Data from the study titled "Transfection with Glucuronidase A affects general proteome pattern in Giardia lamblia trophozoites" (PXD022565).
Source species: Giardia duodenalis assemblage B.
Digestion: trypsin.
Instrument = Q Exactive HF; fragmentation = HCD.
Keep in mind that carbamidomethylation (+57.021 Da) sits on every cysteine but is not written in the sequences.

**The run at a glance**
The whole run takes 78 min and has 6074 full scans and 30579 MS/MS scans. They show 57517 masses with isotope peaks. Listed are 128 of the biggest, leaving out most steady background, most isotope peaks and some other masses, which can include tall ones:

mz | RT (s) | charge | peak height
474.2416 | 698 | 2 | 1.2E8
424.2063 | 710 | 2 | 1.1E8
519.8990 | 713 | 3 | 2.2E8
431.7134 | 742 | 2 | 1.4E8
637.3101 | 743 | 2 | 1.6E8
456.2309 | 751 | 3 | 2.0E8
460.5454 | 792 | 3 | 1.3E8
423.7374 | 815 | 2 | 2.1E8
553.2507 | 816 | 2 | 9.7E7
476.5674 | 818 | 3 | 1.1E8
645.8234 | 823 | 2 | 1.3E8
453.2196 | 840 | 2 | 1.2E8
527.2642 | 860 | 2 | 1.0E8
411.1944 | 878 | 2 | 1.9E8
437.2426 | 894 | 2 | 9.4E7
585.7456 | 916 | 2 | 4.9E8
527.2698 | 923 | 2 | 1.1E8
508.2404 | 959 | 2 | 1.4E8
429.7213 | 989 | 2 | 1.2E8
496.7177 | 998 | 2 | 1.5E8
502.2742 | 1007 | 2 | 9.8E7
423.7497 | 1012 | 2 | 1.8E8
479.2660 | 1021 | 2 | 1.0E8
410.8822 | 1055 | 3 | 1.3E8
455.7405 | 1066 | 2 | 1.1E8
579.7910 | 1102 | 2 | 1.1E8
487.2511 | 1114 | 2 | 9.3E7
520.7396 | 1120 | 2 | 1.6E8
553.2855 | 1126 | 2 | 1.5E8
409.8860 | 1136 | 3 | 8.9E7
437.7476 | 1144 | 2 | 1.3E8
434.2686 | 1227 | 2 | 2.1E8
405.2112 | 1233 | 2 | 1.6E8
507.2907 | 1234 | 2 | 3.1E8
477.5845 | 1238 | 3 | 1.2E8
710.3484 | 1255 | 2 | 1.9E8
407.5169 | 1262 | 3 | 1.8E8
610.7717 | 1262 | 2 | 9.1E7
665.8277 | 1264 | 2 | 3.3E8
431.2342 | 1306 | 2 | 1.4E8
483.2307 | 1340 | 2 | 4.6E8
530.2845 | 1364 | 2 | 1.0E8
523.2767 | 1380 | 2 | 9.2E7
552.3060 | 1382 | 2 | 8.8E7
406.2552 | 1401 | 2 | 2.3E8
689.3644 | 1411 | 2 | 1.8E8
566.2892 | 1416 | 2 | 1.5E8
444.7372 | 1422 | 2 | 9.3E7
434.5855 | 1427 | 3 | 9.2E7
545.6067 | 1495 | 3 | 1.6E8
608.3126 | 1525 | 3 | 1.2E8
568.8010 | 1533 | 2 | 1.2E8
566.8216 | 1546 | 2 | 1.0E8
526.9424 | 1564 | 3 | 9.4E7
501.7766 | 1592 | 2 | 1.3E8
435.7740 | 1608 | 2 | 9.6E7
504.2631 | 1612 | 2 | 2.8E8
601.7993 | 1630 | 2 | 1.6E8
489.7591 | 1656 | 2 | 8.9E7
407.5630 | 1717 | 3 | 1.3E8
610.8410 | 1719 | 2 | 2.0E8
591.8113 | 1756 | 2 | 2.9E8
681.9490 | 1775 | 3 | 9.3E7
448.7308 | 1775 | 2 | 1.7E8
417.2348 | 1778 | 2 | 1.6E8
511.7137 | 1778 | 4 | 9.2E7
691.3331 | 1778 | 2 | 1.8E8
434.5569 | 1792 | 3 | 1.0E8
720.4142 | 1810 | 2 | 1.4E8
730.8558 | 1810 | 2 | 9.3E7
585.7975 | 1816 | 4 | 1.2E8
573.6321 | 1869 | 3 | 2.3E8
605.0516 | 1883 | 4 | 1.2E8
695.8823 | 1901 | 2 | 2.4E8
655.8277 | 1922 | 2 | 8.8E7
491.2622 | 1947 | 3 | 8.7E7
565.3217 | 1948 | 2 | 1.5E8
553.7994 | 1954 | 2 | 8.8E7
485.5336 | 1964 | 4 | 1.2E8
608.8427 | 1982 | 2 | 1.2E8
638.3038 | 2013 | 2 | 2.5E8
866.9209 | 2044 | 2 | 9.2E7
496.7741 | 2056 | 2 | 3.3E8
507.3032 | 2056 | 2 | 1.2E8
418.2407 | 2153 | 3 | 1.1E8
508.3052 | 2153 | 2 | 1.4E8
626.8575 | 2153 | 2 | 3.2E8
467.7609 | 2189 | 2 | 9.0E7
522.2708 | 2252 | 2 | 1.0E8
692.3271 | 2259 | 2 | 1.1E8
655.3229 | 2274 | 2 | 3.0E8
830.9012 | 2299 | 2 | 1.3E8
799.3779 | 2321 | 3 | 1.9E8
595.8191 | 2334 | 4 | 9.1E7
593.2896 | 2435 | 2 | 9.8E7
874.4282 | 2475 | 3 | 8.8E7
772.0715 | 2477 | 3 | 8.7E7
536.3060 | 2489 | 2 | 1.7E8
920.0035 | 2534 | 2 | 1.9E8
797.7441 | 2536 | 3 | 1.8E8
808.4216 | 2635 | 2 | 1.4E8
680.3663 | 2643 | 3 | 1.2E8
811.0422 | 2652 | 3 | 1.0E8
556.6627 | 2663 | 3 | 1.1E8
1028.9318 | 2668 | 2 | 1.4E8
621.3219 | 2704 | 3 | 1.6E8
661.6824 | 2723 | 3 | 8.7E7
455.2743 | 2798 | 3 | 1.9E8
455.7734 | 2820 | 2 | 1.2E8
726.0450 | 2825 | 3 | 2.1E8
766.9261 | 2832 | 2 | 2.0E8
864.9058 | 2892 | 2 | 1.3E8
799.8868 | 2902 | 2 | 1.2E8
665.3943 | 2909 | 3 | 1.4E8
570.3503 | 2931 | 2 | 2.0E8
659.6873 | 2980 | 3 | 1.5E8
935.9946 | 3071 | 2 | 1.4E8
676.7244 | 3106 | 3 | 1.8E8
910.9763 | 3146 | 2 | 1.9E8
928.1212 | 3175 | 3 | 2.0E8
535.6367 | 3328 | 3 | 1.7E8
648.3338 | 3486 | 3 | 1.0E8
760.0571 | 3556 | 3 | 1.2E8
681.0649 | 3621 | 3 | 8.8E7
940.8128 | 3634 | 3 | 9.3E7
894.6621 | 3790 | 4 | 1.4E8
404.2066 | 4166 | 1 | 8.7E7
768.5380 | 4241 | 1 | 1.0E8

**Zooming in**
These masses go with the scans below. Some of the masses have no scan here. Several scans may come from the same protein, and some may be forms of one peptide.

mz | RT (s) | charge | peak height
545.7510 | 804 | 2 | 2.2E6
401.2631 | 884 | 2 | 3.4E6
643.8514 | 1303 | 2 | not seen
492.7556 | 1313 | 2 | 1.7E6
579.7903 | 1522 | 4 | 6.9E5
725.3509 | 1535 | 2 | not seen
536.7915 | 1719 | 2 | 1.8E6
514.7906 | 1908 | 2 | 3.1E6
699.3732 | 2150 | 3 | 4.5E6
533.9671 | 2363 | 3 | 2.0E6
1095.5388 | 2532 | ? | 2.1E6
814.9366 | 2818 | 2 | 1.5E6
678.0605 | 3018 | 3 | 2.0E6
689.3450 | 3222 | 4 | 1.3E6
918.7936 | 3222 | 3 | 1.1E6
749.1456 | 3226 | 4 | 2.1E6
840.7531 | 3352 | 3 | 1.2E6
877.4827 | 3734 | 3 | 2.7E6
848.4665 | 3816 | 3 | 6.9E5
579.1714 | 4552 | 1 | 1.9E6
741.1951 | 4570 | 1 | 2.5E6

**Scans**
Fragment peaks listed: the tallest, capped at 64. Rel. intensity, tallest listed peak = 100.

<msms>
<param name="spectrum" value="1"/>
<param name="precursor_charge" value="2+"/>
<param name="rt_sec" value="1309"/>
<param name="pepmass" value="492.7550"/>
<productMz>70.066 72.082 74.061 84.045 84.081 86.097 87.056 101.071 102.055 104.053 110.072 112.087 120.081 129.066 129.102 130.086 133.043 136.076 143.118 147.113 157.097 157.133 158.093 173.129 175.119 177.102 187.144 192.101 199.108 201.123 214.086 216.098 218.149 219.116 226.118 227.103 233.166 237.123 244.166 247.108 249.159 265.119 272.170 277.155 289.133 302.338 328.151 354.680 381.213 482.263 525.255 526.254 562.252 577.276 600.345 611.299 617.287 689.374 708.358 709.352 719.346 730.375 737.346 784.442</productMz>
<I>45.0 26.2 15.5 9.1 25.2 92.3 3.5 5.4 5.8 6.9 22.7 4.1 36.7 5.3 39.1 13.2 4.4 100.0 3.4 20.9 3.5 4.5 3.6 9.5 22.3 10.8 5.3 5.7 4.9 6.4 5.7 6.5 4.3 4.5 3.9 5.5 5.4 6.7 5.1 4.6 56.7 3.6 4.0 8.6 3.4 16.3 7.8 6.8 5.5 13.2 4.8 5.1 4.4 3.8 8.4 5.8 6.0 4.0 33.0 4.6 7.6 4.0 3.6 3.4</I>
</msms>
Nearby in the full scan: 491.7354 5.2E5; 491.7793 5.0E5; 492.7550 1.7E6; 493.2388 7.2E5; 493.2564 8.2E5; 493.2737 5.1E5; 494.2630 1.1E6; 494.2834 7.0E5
Call: YLPETYAK (99%)
Annotation: immonium P 70.066, immonium T 74.061, immonium E-H2O 84.045, immonium K-NH3 84.081, immonium L/I 86.097, immonium E 102.055, y1-H2O 129.102, y1-NH3 130.086, immonium Y 136.076, y1 147.113, internal PE-CO 199.108, y2-NH3 201.123, y2 218.149, internal PE 227.103, internal TY-CO 237.123, internal TY-H2O 247.108, a2 249.159, internal TY 265.119, b2 277.155, internal PET 328.151, y6²⁺ 354.680, y3 381.213, y4 482.263, internal PETYA 562.252, y5 611.299, y6 708.358

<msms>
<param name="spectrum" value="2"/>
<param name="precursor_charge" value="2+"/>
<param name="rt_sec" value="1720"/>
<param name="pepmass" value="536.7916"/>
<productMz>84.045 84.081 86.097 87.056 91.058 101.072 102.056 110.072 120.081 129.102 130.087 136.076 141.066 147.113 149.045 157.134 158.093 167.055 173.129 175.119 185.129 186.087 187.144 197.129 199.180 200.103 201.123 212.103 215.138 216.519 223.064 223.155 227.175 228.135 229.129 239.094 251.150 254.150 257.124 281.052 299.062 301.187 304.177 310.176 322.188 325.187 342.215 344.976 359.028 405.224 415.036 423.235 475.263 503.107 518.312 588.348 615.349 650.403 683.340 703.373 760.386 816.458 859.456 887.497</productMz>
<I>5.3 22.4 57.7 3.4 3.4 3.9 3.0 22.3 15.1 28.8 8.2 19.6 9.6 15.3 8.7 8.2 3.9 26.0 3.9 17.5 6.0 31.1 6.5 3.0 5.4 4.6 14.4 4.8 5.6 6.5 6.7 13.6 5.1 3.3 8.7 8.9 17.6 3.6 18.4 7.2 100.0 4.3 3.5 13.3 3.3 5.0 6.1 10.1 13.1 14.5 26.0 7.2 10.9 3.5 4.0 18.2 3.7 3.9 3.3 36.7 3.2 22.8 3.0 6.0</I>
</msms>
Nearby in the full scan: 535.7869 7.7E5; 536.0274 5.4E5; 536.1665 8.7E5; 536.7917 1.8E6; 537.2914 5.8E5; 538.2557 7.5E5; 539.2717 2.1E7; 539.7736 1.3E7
Call: GGAALDLSNVR (99%)
Annotation: immonium L/I 86.097, a2 87.056, a3 158.093, y1 175.119, b3 186.087, internal GAA 200.103, a4 229.129, b4 257.124, y4 475.263, y5 588.348, y6 703.373, y7 816.458, y8 887.497

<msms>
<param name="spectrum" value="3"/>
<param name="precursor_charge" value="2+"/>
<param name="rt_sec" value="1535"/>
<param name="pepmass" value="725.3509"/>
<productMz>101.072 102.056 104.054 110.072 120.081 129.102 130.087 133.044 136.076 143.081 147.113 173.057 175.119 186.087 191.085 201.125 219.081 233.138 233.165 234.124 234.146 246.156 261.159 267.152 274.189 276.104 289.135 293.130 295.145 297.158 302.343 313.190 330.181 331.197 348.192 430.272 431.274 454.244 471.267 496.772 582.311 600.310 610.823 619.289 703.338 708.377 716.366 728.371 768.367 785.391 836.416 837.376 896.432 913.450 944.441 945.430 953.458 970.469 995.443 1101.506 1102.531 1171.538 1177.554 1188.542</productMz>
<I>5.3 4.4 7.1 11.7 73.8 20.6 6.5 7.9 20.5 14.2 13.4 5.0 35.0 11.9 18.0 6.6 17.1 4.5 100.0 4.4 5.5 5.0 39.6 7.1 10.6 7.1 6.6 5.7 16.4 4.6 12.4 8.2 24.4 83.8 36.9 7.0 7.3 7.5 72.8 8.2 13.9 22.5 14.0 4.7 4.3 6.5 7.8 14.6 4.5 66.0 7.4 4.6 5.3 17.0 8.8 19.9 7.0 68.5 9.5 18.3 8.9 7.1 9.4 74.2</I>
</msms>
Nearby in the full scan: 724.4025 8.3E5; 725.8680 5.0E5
Call: FISMGQGQEPQAR isolated at M+1 (99%)
Annotation: immonium Q 101.072, immonium E 102.056, immonium M 104.054, immonium F 120.081, y1 175.119, internal GQ 186.087, internal SM-CO 191.085, internal IS 201.125, internal SM 219.081, a2 233.165, y2 246.156, b2 261.159, internal SMG 276.104, internal PQA 297.158, b3-H2O 330.181, b3 348.192, y4-NH3 454.244, y4 471.267, y5 600.310, y6 728.371, y7-NH3 768.367, y7 785.391, y8 913.450, y9 970.469, y10 1101.506, y11 1188.542

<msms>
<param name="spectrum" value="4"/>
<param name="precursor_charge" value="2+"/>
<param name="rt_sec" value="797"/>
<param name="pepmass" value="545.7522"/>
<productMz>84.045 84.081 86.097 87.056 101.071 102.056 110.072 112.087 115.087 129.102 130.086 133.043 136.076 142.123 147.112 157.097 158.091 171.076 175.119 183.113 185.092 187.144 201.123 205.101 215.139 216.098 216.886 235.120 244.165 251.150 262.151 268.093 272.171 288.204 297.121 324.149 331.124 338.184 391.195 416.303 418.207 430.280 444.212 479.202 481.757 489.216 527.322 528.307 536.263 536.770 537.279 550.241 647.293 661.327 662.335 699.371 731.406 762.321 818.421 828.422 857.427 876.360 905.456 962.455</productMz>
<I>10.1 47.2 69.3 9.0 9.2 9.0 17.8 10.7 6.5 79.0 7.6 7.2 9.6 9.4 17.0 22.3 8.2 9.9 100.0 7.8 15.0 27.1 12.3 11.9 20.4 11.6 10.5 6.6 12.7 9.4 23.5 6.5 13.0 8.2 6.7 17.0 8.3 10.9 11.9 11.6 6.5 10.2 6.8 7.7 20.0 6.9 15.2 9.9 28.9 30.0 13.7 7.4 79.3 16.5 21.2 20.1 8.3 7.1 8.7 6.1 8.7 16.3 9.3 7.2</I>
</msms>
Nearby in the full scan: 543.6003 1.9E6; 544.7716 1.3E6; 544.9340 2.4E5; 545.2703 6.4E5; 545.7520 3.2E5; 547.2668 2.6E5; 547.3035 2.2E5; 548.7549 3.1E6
Call: LTNDPASGCR (99%)
Annotation: immonium L/I 86.097, immonium N 87.056, immonium R-NH3 112.087, immonium C(cam) 133.043, y1-NH3 158.091, y1 175.119, a2 187.144, b2 215.139, internal ASG 216.098, y6²⁺ 324.149, internal TND 331.124, b4 444.212, y4 479.202, y5 550.241, y6 647.293, y7 762.321, y8 876.360

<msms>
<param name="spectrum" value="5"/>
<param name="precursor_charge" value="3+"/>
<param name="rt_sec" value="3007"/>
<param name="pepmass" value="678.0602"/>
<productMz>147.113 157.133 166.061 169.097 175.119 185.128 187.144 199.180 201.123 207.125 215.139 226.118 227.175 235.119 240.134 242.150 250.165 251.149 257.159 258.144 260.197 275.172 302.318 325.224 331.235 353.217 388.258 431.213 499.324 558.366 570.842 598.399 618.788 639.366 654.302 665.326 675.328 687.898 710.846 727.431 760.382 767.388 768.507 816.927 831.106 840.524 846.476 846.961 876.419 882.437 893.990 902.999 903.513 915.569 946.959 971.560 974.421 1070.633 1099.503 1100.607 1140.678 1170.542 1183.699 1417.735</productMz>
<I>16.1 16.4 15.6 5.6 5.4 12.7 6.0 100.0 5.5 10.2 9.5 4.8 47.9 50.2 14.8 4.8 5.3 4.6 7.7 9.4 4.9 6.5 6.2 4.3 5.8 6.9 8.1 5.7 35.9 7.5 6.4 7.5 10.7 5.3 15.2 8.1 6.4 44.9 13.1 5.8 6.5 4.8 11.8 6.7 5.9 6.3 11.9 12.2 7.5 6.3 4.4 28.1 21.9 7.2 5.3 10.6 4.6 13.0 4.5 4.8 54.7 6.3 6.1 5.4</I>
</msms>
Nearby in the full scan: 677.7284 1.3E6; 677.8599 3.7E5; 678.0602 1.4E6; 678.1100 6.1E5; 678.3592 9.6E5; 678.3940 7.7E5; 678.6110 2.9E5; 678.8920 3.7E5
Call: LILTTDPHPQFPIGLLQK isolated at M+1 (99%)
Annotation: y1 147.113, internal LT-CO 187.144, a2 199.180, internal PH-CO 207.125, internal LT 215.139, internal PQ 226.118, b2 227.175, internal PH 235.119, internal LQ 242.150, y2-H2O 257.159, y2-NH3 258.144, y2 275.172, y3 388.258, internal LTTD 431.213, y5 558.366, y10²⁺ 570.842, y11²⁺ 639.366, y12²⁺ 687.898, y7 768.507, y16-H2O²⁺ 893.990, y16²⁺ 902.999, y8 915.569, y10 1140.678

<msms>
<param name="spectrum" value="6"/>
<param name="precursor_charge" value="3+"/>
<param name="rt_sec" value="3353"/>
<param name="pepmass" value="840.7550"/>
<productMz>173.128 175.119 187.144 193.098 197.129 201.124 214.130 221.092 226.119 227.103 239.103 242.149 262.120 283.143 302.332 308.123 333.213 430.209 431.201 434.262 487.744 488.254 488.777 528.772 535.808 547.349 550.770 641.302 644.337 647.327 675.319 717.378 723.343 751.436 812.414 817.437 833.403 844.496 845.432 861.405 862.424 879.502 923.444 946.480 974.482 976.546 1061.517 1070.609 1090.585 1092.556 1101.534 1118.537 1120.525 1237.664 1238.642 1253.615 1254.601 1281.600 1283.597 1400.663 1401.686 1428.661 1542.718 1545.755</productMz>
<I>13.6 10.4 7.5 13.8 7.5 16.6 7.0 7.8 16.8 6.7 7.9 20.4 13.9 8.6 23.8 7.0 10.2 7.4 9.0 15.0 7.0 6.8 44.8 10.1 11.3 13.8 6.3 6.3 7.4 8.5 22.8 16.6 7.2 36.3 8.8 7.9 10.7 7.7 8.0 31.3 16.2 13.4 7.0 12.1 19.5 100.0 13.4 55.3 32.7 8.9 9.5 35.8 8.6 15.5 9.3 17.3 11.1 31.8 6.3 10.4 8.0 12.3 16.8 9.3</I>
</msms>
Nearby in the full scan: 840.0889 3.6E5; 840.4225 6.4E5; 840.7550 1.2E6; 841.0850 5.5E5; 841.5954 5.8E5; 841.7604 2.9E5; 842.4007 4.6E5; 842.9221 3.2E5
Call: GRPNSYWLSGYFNPQGFLTSVK isolated at M+2 (98%)
Annotation: internal LS-CO 173.128, internal GY-CO 193.098, internal LS 201.124, b2 214.130, internal GY 221.092, internal PQ 226.119, internal FN 262.120, internal SGY 308.123, y3 333.213, internal PQGF 430.209, b7²⁺ 431.201, y4 434.262, b8²⁺ 487.744, y9²⁺ 488.777, y5 547.349, b10-H2O²⁺ 550.770, b11²⁺ 641.302, internal PQGFLT 644.337, a6 647.327, b6 675.319, y7 751.436, a7 833.403, b7 861.405, y8 879.502, b8 974.482, y9 976.546, b9 1061.517, y10 1090.585, b10 1118.537, y11 1237.664, b11 1281.600, b12 1428.661, b13 1542.718

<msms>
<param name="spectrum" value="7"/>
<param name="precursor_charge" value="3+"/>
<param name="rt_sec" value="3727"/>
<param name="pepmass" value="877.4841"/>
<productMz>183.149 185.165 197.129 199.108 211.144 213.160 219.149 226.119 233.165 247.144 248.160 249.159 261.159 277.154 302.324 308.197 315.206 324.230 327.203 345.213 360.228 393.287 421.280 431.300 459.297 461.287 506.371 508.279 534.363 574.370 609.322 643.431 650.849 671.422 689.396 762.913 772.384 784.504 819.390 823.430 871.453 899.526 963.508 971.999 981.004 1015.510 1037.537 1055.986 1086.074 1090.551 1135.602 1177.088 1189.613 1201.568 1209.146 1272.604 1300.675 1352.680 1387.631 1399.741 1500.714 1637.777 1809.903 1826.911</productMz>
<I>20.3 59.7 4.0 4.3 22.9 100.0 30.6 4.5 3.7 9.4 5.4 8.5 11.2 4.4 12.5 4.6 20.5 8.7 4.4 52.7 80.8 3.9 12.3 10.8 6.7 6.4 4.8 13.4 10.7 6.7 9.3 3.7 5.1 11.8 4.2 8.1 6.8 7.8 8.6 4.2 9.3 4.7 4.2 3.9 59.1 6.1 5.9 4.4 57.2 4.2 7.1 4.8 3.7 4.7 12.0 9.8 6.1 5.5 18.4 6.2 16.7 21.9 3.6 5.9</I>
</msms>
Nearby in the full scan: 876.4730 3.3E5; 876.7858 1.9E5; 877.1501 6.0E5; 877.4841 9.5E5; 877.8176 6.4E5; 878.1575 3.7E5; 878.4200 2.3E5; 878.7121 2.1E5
Call: VLFVPLPLLHLDATNDVYTYPTK isolated at M+1 (99%)
Annotation: internal PL-CO 183.149, a2 185.165, internal VP 197.129, internal PT 199.108, internal PL 211.144, b2 213.160, internal FV-CO 219.149, internal LF-CO 233.165, internal FV 247.144, y2 248.160, internal LF 261.159, internal PLP 308.197, internal LPL 324.230, y3-H2O 327.203, y3 345.213, b3 360.228, internal PLPL 421.280, a4 431.300, b4 459.297, internal PLLH 461.287, y4 508.279, internal PLPLL 534.363, internal PLLHL 574.370, y5 609.322, internal PLPLLH 671.422, internal PLLHLD 689.396, y6 772.384, y14²⁺ 819.390, y7 871.453, y17-H2O²⁺ 971.999, y17²⁺ 981.004, y18²⁺ 1037.537, y19²⁺ 1086.074, y20²⁺ 1135.602, y10 1201.568, y21²⁺ 1209.146, y11 1272.604, y12 1387.631, y13 1500.714, y14 1637.777

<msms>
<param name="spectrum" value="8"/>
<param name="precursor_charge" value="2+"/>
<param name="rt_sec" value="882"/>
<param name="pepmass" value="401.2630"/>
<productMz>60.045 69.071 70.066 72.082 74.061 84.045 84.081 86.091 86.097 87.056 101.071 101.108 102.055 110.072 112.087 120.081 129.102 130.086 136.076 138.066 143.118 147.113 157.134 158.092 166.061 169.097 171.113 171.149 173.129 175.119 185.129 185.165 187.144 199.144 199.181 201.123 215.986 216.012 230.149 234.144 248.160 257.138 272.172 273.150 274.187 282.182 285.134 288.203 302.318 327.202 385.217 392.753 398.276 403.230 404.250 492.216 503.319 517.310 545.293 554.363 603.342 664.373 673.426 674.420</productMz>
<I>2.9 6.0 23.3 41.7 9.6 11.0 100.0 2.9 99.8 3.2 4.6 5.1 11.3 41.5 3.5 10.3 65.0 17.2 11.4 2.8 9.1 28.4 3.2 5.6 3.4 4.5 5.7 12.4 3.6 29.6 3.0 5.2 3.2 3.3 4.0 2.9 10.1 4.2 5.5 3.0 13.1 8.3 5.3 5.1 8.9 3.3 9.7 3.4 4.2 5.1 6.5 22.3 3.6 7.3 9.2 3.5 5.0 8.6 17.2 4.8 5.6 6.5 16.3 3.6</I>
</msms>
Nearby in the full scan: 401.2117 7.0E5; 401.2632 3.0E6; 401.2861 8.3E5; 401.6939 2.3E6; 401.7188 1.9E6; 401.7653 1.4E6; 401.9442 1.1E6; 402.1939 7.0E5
Call: KGLVGVTK (99%)
Annotation: immonium V 72.082, immonium T 74.061, immonium K-NH3 84.081, immonium L/I 86.097, a1 101.108, y1-H2O 129.102, y1-NH3 130.086, y1 147.113, b2-NH3 169.097, y2-H2O 230.149, y2 248.160, b3-NH3 282.182, internal GLVG 327.202, p-NH3²⁺ 392.753, b4 398.276, y4 404.250, y5 503.319, b6 554.363, y7 673.426

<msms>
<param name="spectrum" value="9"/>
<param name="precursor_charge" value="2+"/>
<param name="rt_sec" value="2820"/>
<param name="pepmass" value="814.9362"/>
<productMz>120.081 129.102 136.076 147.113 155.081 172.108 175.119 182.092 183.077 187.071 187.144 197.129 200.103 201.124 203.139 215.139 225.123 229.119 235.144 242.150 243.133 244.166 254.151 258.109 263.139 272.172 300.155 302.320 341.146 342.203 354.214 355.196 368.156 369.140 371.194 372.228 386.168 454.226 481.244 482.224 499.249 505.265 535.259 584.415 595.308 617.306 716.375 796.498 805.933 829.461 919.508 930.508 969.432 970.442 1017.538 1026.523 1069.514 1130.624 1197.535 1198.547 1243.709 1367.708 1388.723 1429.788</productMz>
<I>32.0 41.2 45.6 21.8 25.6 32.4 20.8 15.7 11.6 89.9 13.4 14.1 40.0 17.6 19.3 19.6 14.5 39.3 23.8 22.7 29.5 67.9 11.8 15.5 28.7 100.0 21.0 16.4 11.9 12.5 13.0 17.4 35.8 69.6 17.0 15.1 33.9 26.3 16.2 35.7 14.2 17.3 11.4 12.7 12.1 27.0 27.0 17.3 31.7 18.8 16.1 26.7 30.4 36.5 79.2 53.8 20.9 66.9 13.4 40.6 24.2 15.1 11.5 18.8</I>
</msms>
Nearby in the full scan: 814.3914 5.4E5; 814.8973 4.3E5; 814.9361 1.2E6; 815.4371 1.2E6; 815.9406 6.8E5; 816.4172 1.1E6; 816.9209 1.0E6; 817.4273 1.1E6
Call: QAGEILSTIVNMQPK (99%)
Annotation: y1-H2O 129.102, y1 147.113, a2 172.108, b2-H2O 182.092, b2-NH3 183.077, internal GE 187.071, internal TI-CO 187.144, internal TI-H2O 197.129, b2 200.103, internal LS 201.124, internal TI 215.139, internal EI-H2O 225.123, internal EI 243.133, y2 244.166, internal AGE 258.109, internal GEI 300.155, y3-H2O 354.214, y3-NH3 355.196, b4-H2O 368.156, b4-NH3 369.140, internal AGEI 371.194, y3 372.228, b4 386.168, b5-H2O 481.244, b5-NH3 482.224, b5 499.249, b6-NH3 595.308, y5 617.306, y6 716.375, p-H2O²⁺ 805.933, y7 829.461, y8 930.508, y9 1017.538, y10 1130.624, y11 1243.709, b13-H2O 1367.708

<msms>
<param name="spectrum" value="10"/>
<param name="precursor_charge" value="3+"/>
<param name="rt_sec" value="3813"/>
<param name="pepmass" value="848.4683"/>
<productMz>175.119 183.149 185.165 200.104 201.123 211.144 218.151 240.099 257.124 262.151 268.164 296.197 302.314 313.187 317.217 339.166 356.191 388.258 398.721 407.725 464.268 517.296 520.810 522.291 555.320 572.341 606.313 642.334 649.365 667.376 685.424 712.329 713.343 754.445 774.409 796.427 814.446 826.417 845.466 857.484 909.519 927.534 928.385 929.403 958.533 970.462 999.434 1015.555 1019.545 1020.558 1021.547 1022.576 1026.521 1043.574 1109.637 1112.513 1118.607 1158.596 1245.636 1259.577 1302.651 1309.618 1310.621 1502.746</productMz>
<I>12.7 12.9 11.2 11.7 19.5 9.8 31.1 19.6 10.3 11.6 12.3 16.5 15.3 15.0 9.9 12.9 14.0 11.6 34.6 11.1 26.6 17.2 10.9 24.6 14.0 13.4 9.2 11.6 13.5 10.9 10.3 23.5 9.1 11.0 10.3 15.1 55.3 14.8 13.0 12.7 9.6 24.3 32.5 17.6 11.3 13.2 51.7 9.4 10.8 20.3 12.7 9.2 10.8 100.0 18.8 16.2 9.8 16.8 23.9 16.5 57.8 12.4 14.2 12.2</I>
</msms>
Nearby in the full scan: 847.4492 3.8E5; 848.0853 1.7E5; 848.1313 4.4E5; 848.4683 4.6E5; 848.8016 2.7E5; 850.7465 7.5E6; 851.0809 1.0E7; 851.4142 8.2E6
Call: QQVPITFLLSLGSDPTSQIEAVAK isolated at M+1 (99%)
Annotation: internal PI-CO 183.149, y2-NH3 201.123, internal PI 211.144, y2 218.151, b2-NH3 240.099, b2 257.124, y3 317.217, b3-NH3 339.166, b3 356.191, y4 388.258, y5 517.296, y10²⁺ 522.291, internal PITFL 572.341, b6-H2O 649.365, b6 667.376, internal PITFLL 685.424, b7-H2O 796.427, b7 814.446, y8 845.466, b8-H2O 909.519, b8 927.534, y10 1043.574, b10-H2O 1109.637, y11 1158.596, y12 1245.636, y13 1302.651, y15 1502.746

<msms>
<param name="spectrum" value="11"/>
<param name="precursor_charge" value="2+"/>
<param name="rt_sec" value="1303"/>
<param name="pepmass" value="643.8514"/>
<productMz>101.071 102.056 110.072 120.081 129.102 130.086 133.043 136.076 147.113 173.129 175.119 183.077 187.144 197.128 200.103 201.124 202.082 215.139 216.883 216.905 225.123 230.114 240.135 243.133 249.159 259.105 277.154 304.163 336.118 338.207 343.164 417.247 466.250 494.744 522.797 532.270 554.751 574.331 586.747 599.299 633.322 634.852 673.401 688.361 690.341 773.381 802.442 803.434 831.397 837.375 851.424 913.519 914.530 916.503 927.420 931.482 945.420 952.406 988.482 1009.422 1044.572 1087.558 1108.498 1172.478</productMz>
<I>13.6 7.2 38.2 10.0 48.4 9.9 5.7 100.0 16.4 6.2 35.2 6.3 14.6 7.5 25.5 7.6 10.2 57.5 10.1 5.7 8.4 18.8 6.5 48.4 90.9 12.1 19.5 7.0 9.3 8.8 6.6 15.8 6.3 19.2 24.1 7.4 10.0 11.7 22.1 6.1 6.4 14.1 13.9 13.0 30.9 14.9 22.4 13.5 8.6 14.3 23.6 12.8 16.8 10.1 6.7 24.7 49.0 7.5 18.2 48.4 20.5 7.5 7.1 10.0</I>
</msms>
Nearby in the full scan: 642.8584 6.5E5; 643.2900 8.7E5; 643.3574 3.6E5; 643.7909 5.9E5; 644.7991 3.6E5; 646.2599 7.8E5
Call: ELLEEVNANKK (99%)
Annotation: a1 102.056, y1-H2O 129.102, y1-NH3 130.086, y1 147.113, a2 215.139, b2-H2O 225.123, b2 243.133, b3-H2O 338.207, internal EVN 343.164, y8²⁺ 466.250, y9²⁺ 522.797, y5 574.331, p-H2O²⁺ 634.852, y6 673.401, y7 802.442, y8 931.482, y9 1044.572
Another precursor seems to contribute: IYGDM[Oxidation]GTDIER [z=2] - y1 175.119, b2 277.154, y2 304.163, y3 417.247, y4 532.270, y5 633.322, y6 690.341, y7 837.375, y8 952.406, y9 1009.422

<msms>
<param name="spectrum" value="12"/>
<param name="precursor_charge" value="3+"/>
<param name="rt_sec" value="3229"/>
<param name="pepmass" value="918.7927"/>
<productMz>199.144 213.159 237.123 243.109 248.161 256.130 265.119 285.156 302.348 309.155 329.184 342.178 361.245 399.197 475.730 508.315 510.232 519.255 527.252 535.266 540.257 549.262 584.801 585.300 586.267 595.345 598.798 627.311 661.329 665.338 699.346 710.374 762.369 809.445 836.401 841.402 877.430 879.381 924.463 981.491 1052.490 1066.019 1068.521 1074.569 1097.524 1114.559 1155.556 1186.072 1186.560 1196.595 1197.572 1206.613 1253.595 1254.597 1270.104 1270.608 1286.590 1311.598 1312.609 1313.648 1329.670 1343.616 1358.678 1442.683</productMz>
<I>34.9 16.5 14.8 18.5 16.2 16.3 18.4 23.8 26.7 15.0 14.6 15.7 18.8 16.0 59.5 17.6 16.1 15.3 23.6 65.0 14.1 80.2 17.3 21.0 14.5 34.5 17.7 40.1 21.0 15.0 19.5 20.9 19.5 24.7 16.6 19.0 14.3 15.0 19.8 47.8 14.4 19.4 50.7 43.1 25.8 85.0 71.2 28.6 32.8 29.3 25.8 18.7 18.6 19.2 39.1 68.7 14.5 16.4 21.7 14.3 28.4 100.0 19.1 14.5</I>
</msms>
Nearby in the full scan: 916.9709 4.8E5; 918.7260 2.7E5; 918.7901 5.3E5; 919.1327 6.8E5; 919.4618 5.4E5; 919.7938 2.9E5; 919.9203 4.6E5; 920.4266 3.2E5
Call: GQVNQPPEEGVYIHGLFLDAAAWDK (90%)
Annotation: b3 285.156, b4 399.197, b5-NH3 510.232, y4 519.255, b5 527.252, y6 661.329, b17-H2O²⁺ 924.463, b18-NH3²⁺ 981.491, y19²⁺ 1066.019, y20²⁺ 1114.559, y11 1206.613

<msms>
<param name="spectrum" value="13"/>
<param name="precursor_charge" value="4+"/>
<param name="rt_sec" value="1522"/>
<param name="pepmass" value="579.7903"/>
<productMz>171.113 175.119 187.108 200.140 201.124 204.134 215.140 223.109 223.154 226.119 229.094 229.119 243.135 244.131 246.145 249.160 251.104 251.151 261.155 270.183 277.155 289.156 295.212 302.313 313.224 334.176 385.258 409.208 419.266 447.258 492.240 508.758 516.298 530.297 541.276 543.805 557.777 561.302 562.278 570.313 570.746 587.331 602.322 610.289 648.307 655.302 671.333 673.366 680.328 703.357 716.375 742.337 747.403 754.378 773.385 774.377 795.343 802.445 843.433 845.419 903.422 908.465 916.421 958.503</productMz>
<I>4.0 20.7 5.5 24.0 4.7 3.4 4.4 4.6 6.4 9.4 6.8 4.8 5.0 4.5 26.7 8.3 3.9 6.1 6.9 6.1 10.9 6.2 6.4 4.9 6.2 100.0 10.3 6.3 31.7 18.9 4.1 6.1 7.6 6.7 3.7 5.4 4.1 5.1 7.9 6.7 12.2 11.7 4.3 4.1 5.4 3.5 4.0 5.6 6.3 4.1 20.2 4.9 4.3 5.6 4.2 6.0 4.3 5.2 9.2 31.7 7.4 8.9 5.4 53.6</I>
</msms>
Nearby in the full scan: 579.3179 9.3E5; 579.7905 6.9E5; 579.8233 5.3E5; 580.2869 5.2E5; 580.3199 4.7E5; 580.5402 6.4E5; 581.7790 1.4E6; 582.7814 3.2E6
Call: RQPTSTTAHTFMFHANNINK (90%)
Annotation: y2-NH3 244.131, y2 261.155, b10²⁺ 541.276, y5 602.322, b16³⁺ 610.289, b17³⁺ 648.307, b12-H2O²⁺ 671.333, y6 673.366, b12²⁺ 680.328, b7-H2O 754.378, b8 843.433
Another precursor seems to contribute: AKLEEAMPIR [z=2] - y1 175.119, b2 200.140, b3 313.224, y3 385.258, y4 516.298, y5 587.331, y6 716.375, b7 773.385, y7 845.419, y8 958.503

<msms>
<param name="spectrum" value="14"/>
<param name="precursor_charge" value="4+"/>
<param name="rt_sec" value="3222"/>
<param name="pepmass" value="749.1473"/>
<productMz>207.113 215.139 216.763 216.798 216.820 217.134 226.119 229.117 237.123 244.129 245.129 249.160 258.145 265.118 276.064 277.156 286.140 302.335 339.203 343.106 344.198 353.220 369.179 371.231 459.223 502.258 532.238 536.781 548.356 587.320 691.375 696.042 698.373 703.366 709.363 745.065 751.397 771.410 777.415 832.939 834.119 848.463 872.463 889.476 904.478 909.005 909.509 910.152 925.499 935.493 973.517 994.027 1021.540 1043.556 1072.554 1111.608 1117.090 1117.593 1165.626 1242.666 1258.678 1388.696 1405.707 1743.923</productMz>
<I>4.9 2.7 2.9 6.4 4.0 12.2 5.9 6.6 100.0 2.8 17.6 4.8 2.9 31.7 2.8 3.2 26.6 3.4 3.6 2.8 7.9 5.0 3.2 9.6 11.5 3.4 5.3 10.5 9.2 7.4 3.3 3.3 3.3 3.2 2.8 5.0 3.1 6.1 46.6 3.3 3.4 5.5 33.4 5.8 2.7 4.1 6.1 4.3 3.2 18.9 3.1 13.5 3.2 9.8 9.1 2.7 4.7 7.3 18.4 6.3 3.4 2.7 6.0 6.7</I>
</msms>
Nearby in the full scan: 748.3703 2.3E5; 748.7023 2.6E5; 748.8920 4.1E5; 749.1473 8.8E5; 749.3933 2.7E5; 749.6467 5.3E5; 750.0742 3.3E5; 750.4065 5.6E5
Call: TYIDGLPFVDKPQIYGLHSNADILFR isolated at M+1 (99%)
Annotation: internal PF-CO 217.134, internal PQ 226.119, internal ID 229.117, a2 237.123, internal DK 244.129, internal PF 245.129, internal YI-CO 249.160, b2 265.118, internal YI 277.156, internal IDG 286.140, internal PQI 339.203, internal PFV 344.198, internal PFVD 459.223, b5-H2O 532.238, y9²⁺ 536.781, y4 548.356, internal PFVDK 587.320, y18³⁺ 696.042, y12²⁺ 703.366, y19³⁺ 745.065, y13-NH3²⁺ 751.397, y20³⁺ 777.415, y22³⁺ 834.119, y7 848.463, y15²⁺ 872.463, b16²⁺ 904.478, y24³⁺ 910.152, y8 935.493, y17²⁺ 994.027, y18²⁺ 1043.556, y9 1072.554, y19²⁺ 1117.090, y19²⁺ M+1 1117.593, y20²⁺ 1165.626, y11 1242.666, y12-NH3 1388.696, y12 1405.707, y15 1743.923

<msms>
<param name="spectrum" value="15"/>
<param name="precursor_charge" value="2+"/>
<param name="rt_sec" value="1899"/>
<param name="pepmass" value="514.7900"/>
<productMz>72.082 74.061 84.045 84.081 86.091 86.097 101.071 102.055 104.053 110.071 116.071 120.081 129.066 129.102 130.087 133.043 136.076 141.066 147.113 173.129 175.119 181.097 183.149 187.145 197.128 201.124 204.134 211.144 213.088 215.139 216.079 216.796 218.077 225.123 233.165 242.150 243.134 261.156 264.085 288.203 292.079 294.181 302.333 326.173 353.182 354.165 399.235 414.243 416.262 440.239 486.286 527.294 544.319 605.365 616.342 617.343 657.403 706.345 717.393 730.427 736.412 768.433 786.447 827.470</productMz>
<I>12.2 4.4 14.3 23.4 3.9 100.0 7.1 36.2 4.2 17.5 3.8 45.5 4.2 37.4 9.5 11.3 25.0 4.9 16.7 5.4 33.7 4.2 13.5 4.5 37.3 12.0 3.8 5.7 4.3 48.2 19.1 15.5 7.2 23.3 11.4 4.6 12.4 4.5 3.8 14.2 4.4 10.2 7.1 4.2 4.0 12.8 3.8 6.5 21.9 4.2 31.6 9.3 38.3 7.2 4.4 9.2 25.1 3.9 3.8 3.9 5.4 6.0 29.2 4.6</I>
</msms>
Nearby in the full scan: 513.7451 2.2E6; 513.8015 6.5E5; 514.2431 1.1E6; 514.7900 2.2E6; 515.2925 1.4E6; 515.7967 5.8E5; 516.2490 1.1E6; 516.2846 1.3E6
Call: ELELQQLR (99%)
Annotation: immonium E-H2O 84.045, immonium L/I 86.097, immonium Q 101.071, a1 102.055, y1 175.119, a2 215.139, b2-H2O 225.123, internal LQ 242.150, b2 243.134, y2 288.203, b3-H2O 354.165, y3-NH3 399.235, y3 416.262, y4-NH3 527.294, y4 544.319, y5 657.403, y6-H2O 768.433, y6 786.447

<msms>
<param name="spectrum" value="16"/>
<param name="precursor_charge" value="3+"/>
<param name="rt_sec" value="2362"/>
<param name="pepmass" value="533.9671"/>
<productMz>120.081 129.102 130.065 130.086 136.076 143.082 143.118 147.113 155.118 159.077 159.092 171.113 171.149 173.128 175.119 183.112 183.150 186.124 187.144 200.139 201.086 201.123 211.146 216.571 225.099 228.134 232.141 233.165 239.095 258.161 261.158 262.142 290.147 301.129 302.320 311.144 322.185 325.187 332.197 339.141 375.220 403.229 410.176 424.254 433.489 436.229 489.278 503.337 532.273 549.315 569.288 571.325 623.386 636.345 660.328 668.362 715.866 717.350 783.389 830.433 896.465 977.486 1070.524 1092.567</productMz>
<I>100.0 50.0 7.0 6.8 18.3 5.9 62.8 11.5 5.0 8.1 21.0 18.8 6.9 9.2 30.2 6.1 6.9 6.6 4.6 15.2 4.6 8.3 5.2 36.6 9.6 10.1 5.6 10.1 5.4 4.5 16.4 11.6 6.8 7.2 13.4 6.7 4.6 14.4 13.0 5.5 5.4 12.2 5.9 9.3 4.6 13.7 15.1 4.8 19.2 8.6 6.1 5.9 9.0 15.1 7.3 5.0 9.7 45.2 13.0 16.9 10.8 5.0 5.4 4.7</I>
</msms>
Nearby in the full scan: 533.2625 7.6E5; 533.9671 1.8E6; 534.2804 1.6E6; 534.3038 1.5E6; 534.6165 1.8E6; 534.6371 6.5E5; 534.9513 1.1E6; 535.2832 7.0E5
Call: AKPLNVFLGQEIDR (99%)
Annotation: immonium F 120.081, y1 175.119, b2-NH3 183.112, b2 200.139, y2 290.147, internal PLN 325.187, y3 403.229, internal PLNV 424.254, y4 532.273, internal PLNVF 571.325, b6 623.386, y5 660.328, y6 717.350, y7 830.433

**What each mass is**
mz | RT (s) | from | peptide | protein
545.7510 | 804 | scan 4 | LTNDPASGCR | Dynein heavy chain/ gamma chain/ flagellar outer arm (A0A132NXF1)
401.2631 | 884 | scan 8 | KGLVGVTK | -
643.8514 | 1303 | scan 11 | ELLEEVNANKK | Dynein heavy chain/ gamma chain/ flagellar outer arm (A0A132NXF1)
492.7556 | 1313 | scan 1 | YLPETYAK | Dynein heavy chain/ gamma chain/ flagellar outer arm (A0A132NXF1)
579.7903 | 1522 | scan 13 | RQPTSTTAHTFMFHANNINK | -
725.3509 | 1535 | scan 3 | FISMGQGQEPQAR isolated at M+1 | Dynein heavy chain/ gamma chain/ flagellar outer arm (A0A132NXF1)
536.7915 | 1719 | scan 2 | GGAALDLSNVR | Dynein heavy chain/ gamma chain/ flagellar outer arm (A0A132NXF1)
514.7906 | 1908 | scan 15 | ELELQQLR | -
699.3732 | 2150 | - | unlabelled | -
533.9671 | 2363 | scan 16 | AKPLNVFLGQEIDR | Dynein heavy chain/ gamma chain/ flagellar outer arm (A0A132NXF1)
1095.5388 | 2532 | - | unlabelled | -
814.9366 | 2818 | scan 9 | QAGEILSTIVNMQPK | Dynein heavy chain/ gamma chain/ flagellar outer arm (A0A132NXF1)
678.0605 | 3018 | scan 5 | LILTTDPHPQFPIGLLQK isolated at M+1 | Dynein heavy chain/ gamma chain/ flagellar outer arm (A0A132NXF1)
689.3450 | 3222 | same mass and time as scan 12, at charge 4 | GQVNQPPEEGVYIHGLFLDAAAWDK | Dynein heavy chain/ gamma chain/ flagellar outer arm (A0A132NXF1)
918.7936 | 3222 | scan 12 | GQVNQPPEEGVYIHGLFLDAAAWDK | Dynein heavy chain/ gamma chain/ flagellar outer arm (A0A132NXF1)
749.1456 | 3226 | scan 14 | TYIDGLPFVDKPQIYGLHSNADILFR isolated at M+1 | Dynein heavy chain/ gamma chain/ flagellar outer arm (A0A132NXF1)
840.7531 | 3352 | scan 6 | GRPNSYWLSGYFNPQGFLTSVK isolated at M+2 | Dynein heavy chain/ gamma chain/ flagellar outer arm (A0A132NXF1)
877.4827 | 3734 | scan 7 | VLFVPLPLLHLDATNDVYTYPTK isolated at M+1 | Dynein heavy chain/ gamma chain/ flagellar outer arm (A0A132NXF1)
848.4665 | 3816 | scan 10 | QQVPITFLLSLGSDPTSQIEAVAK isolated at M+1 | Dynein heavy chain/ gamma chain/ flagellar outer arm (A0A132NXF1)
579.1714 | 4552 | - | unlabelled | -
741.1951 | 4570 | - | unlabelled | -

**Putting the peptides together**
- Scans 1, 2, 3, 4, 5, 6, 7, 9, 10, 11, 12, 14 and 16: 13 peptides of Dynein heavy chain/ gamma chain/ flagellar outer arm (QR46_1242, A0A132NXF1). These scans cover residues 1684-1691, 1726-1736, 1902-1912, 2023-2046, 2054-2066, 2158-2175, 2179-2188, 2338-2363, 2366-2380, 2435-2448, 2524-2545, 2573-2597 and 2609-2631 of its 2675 residues.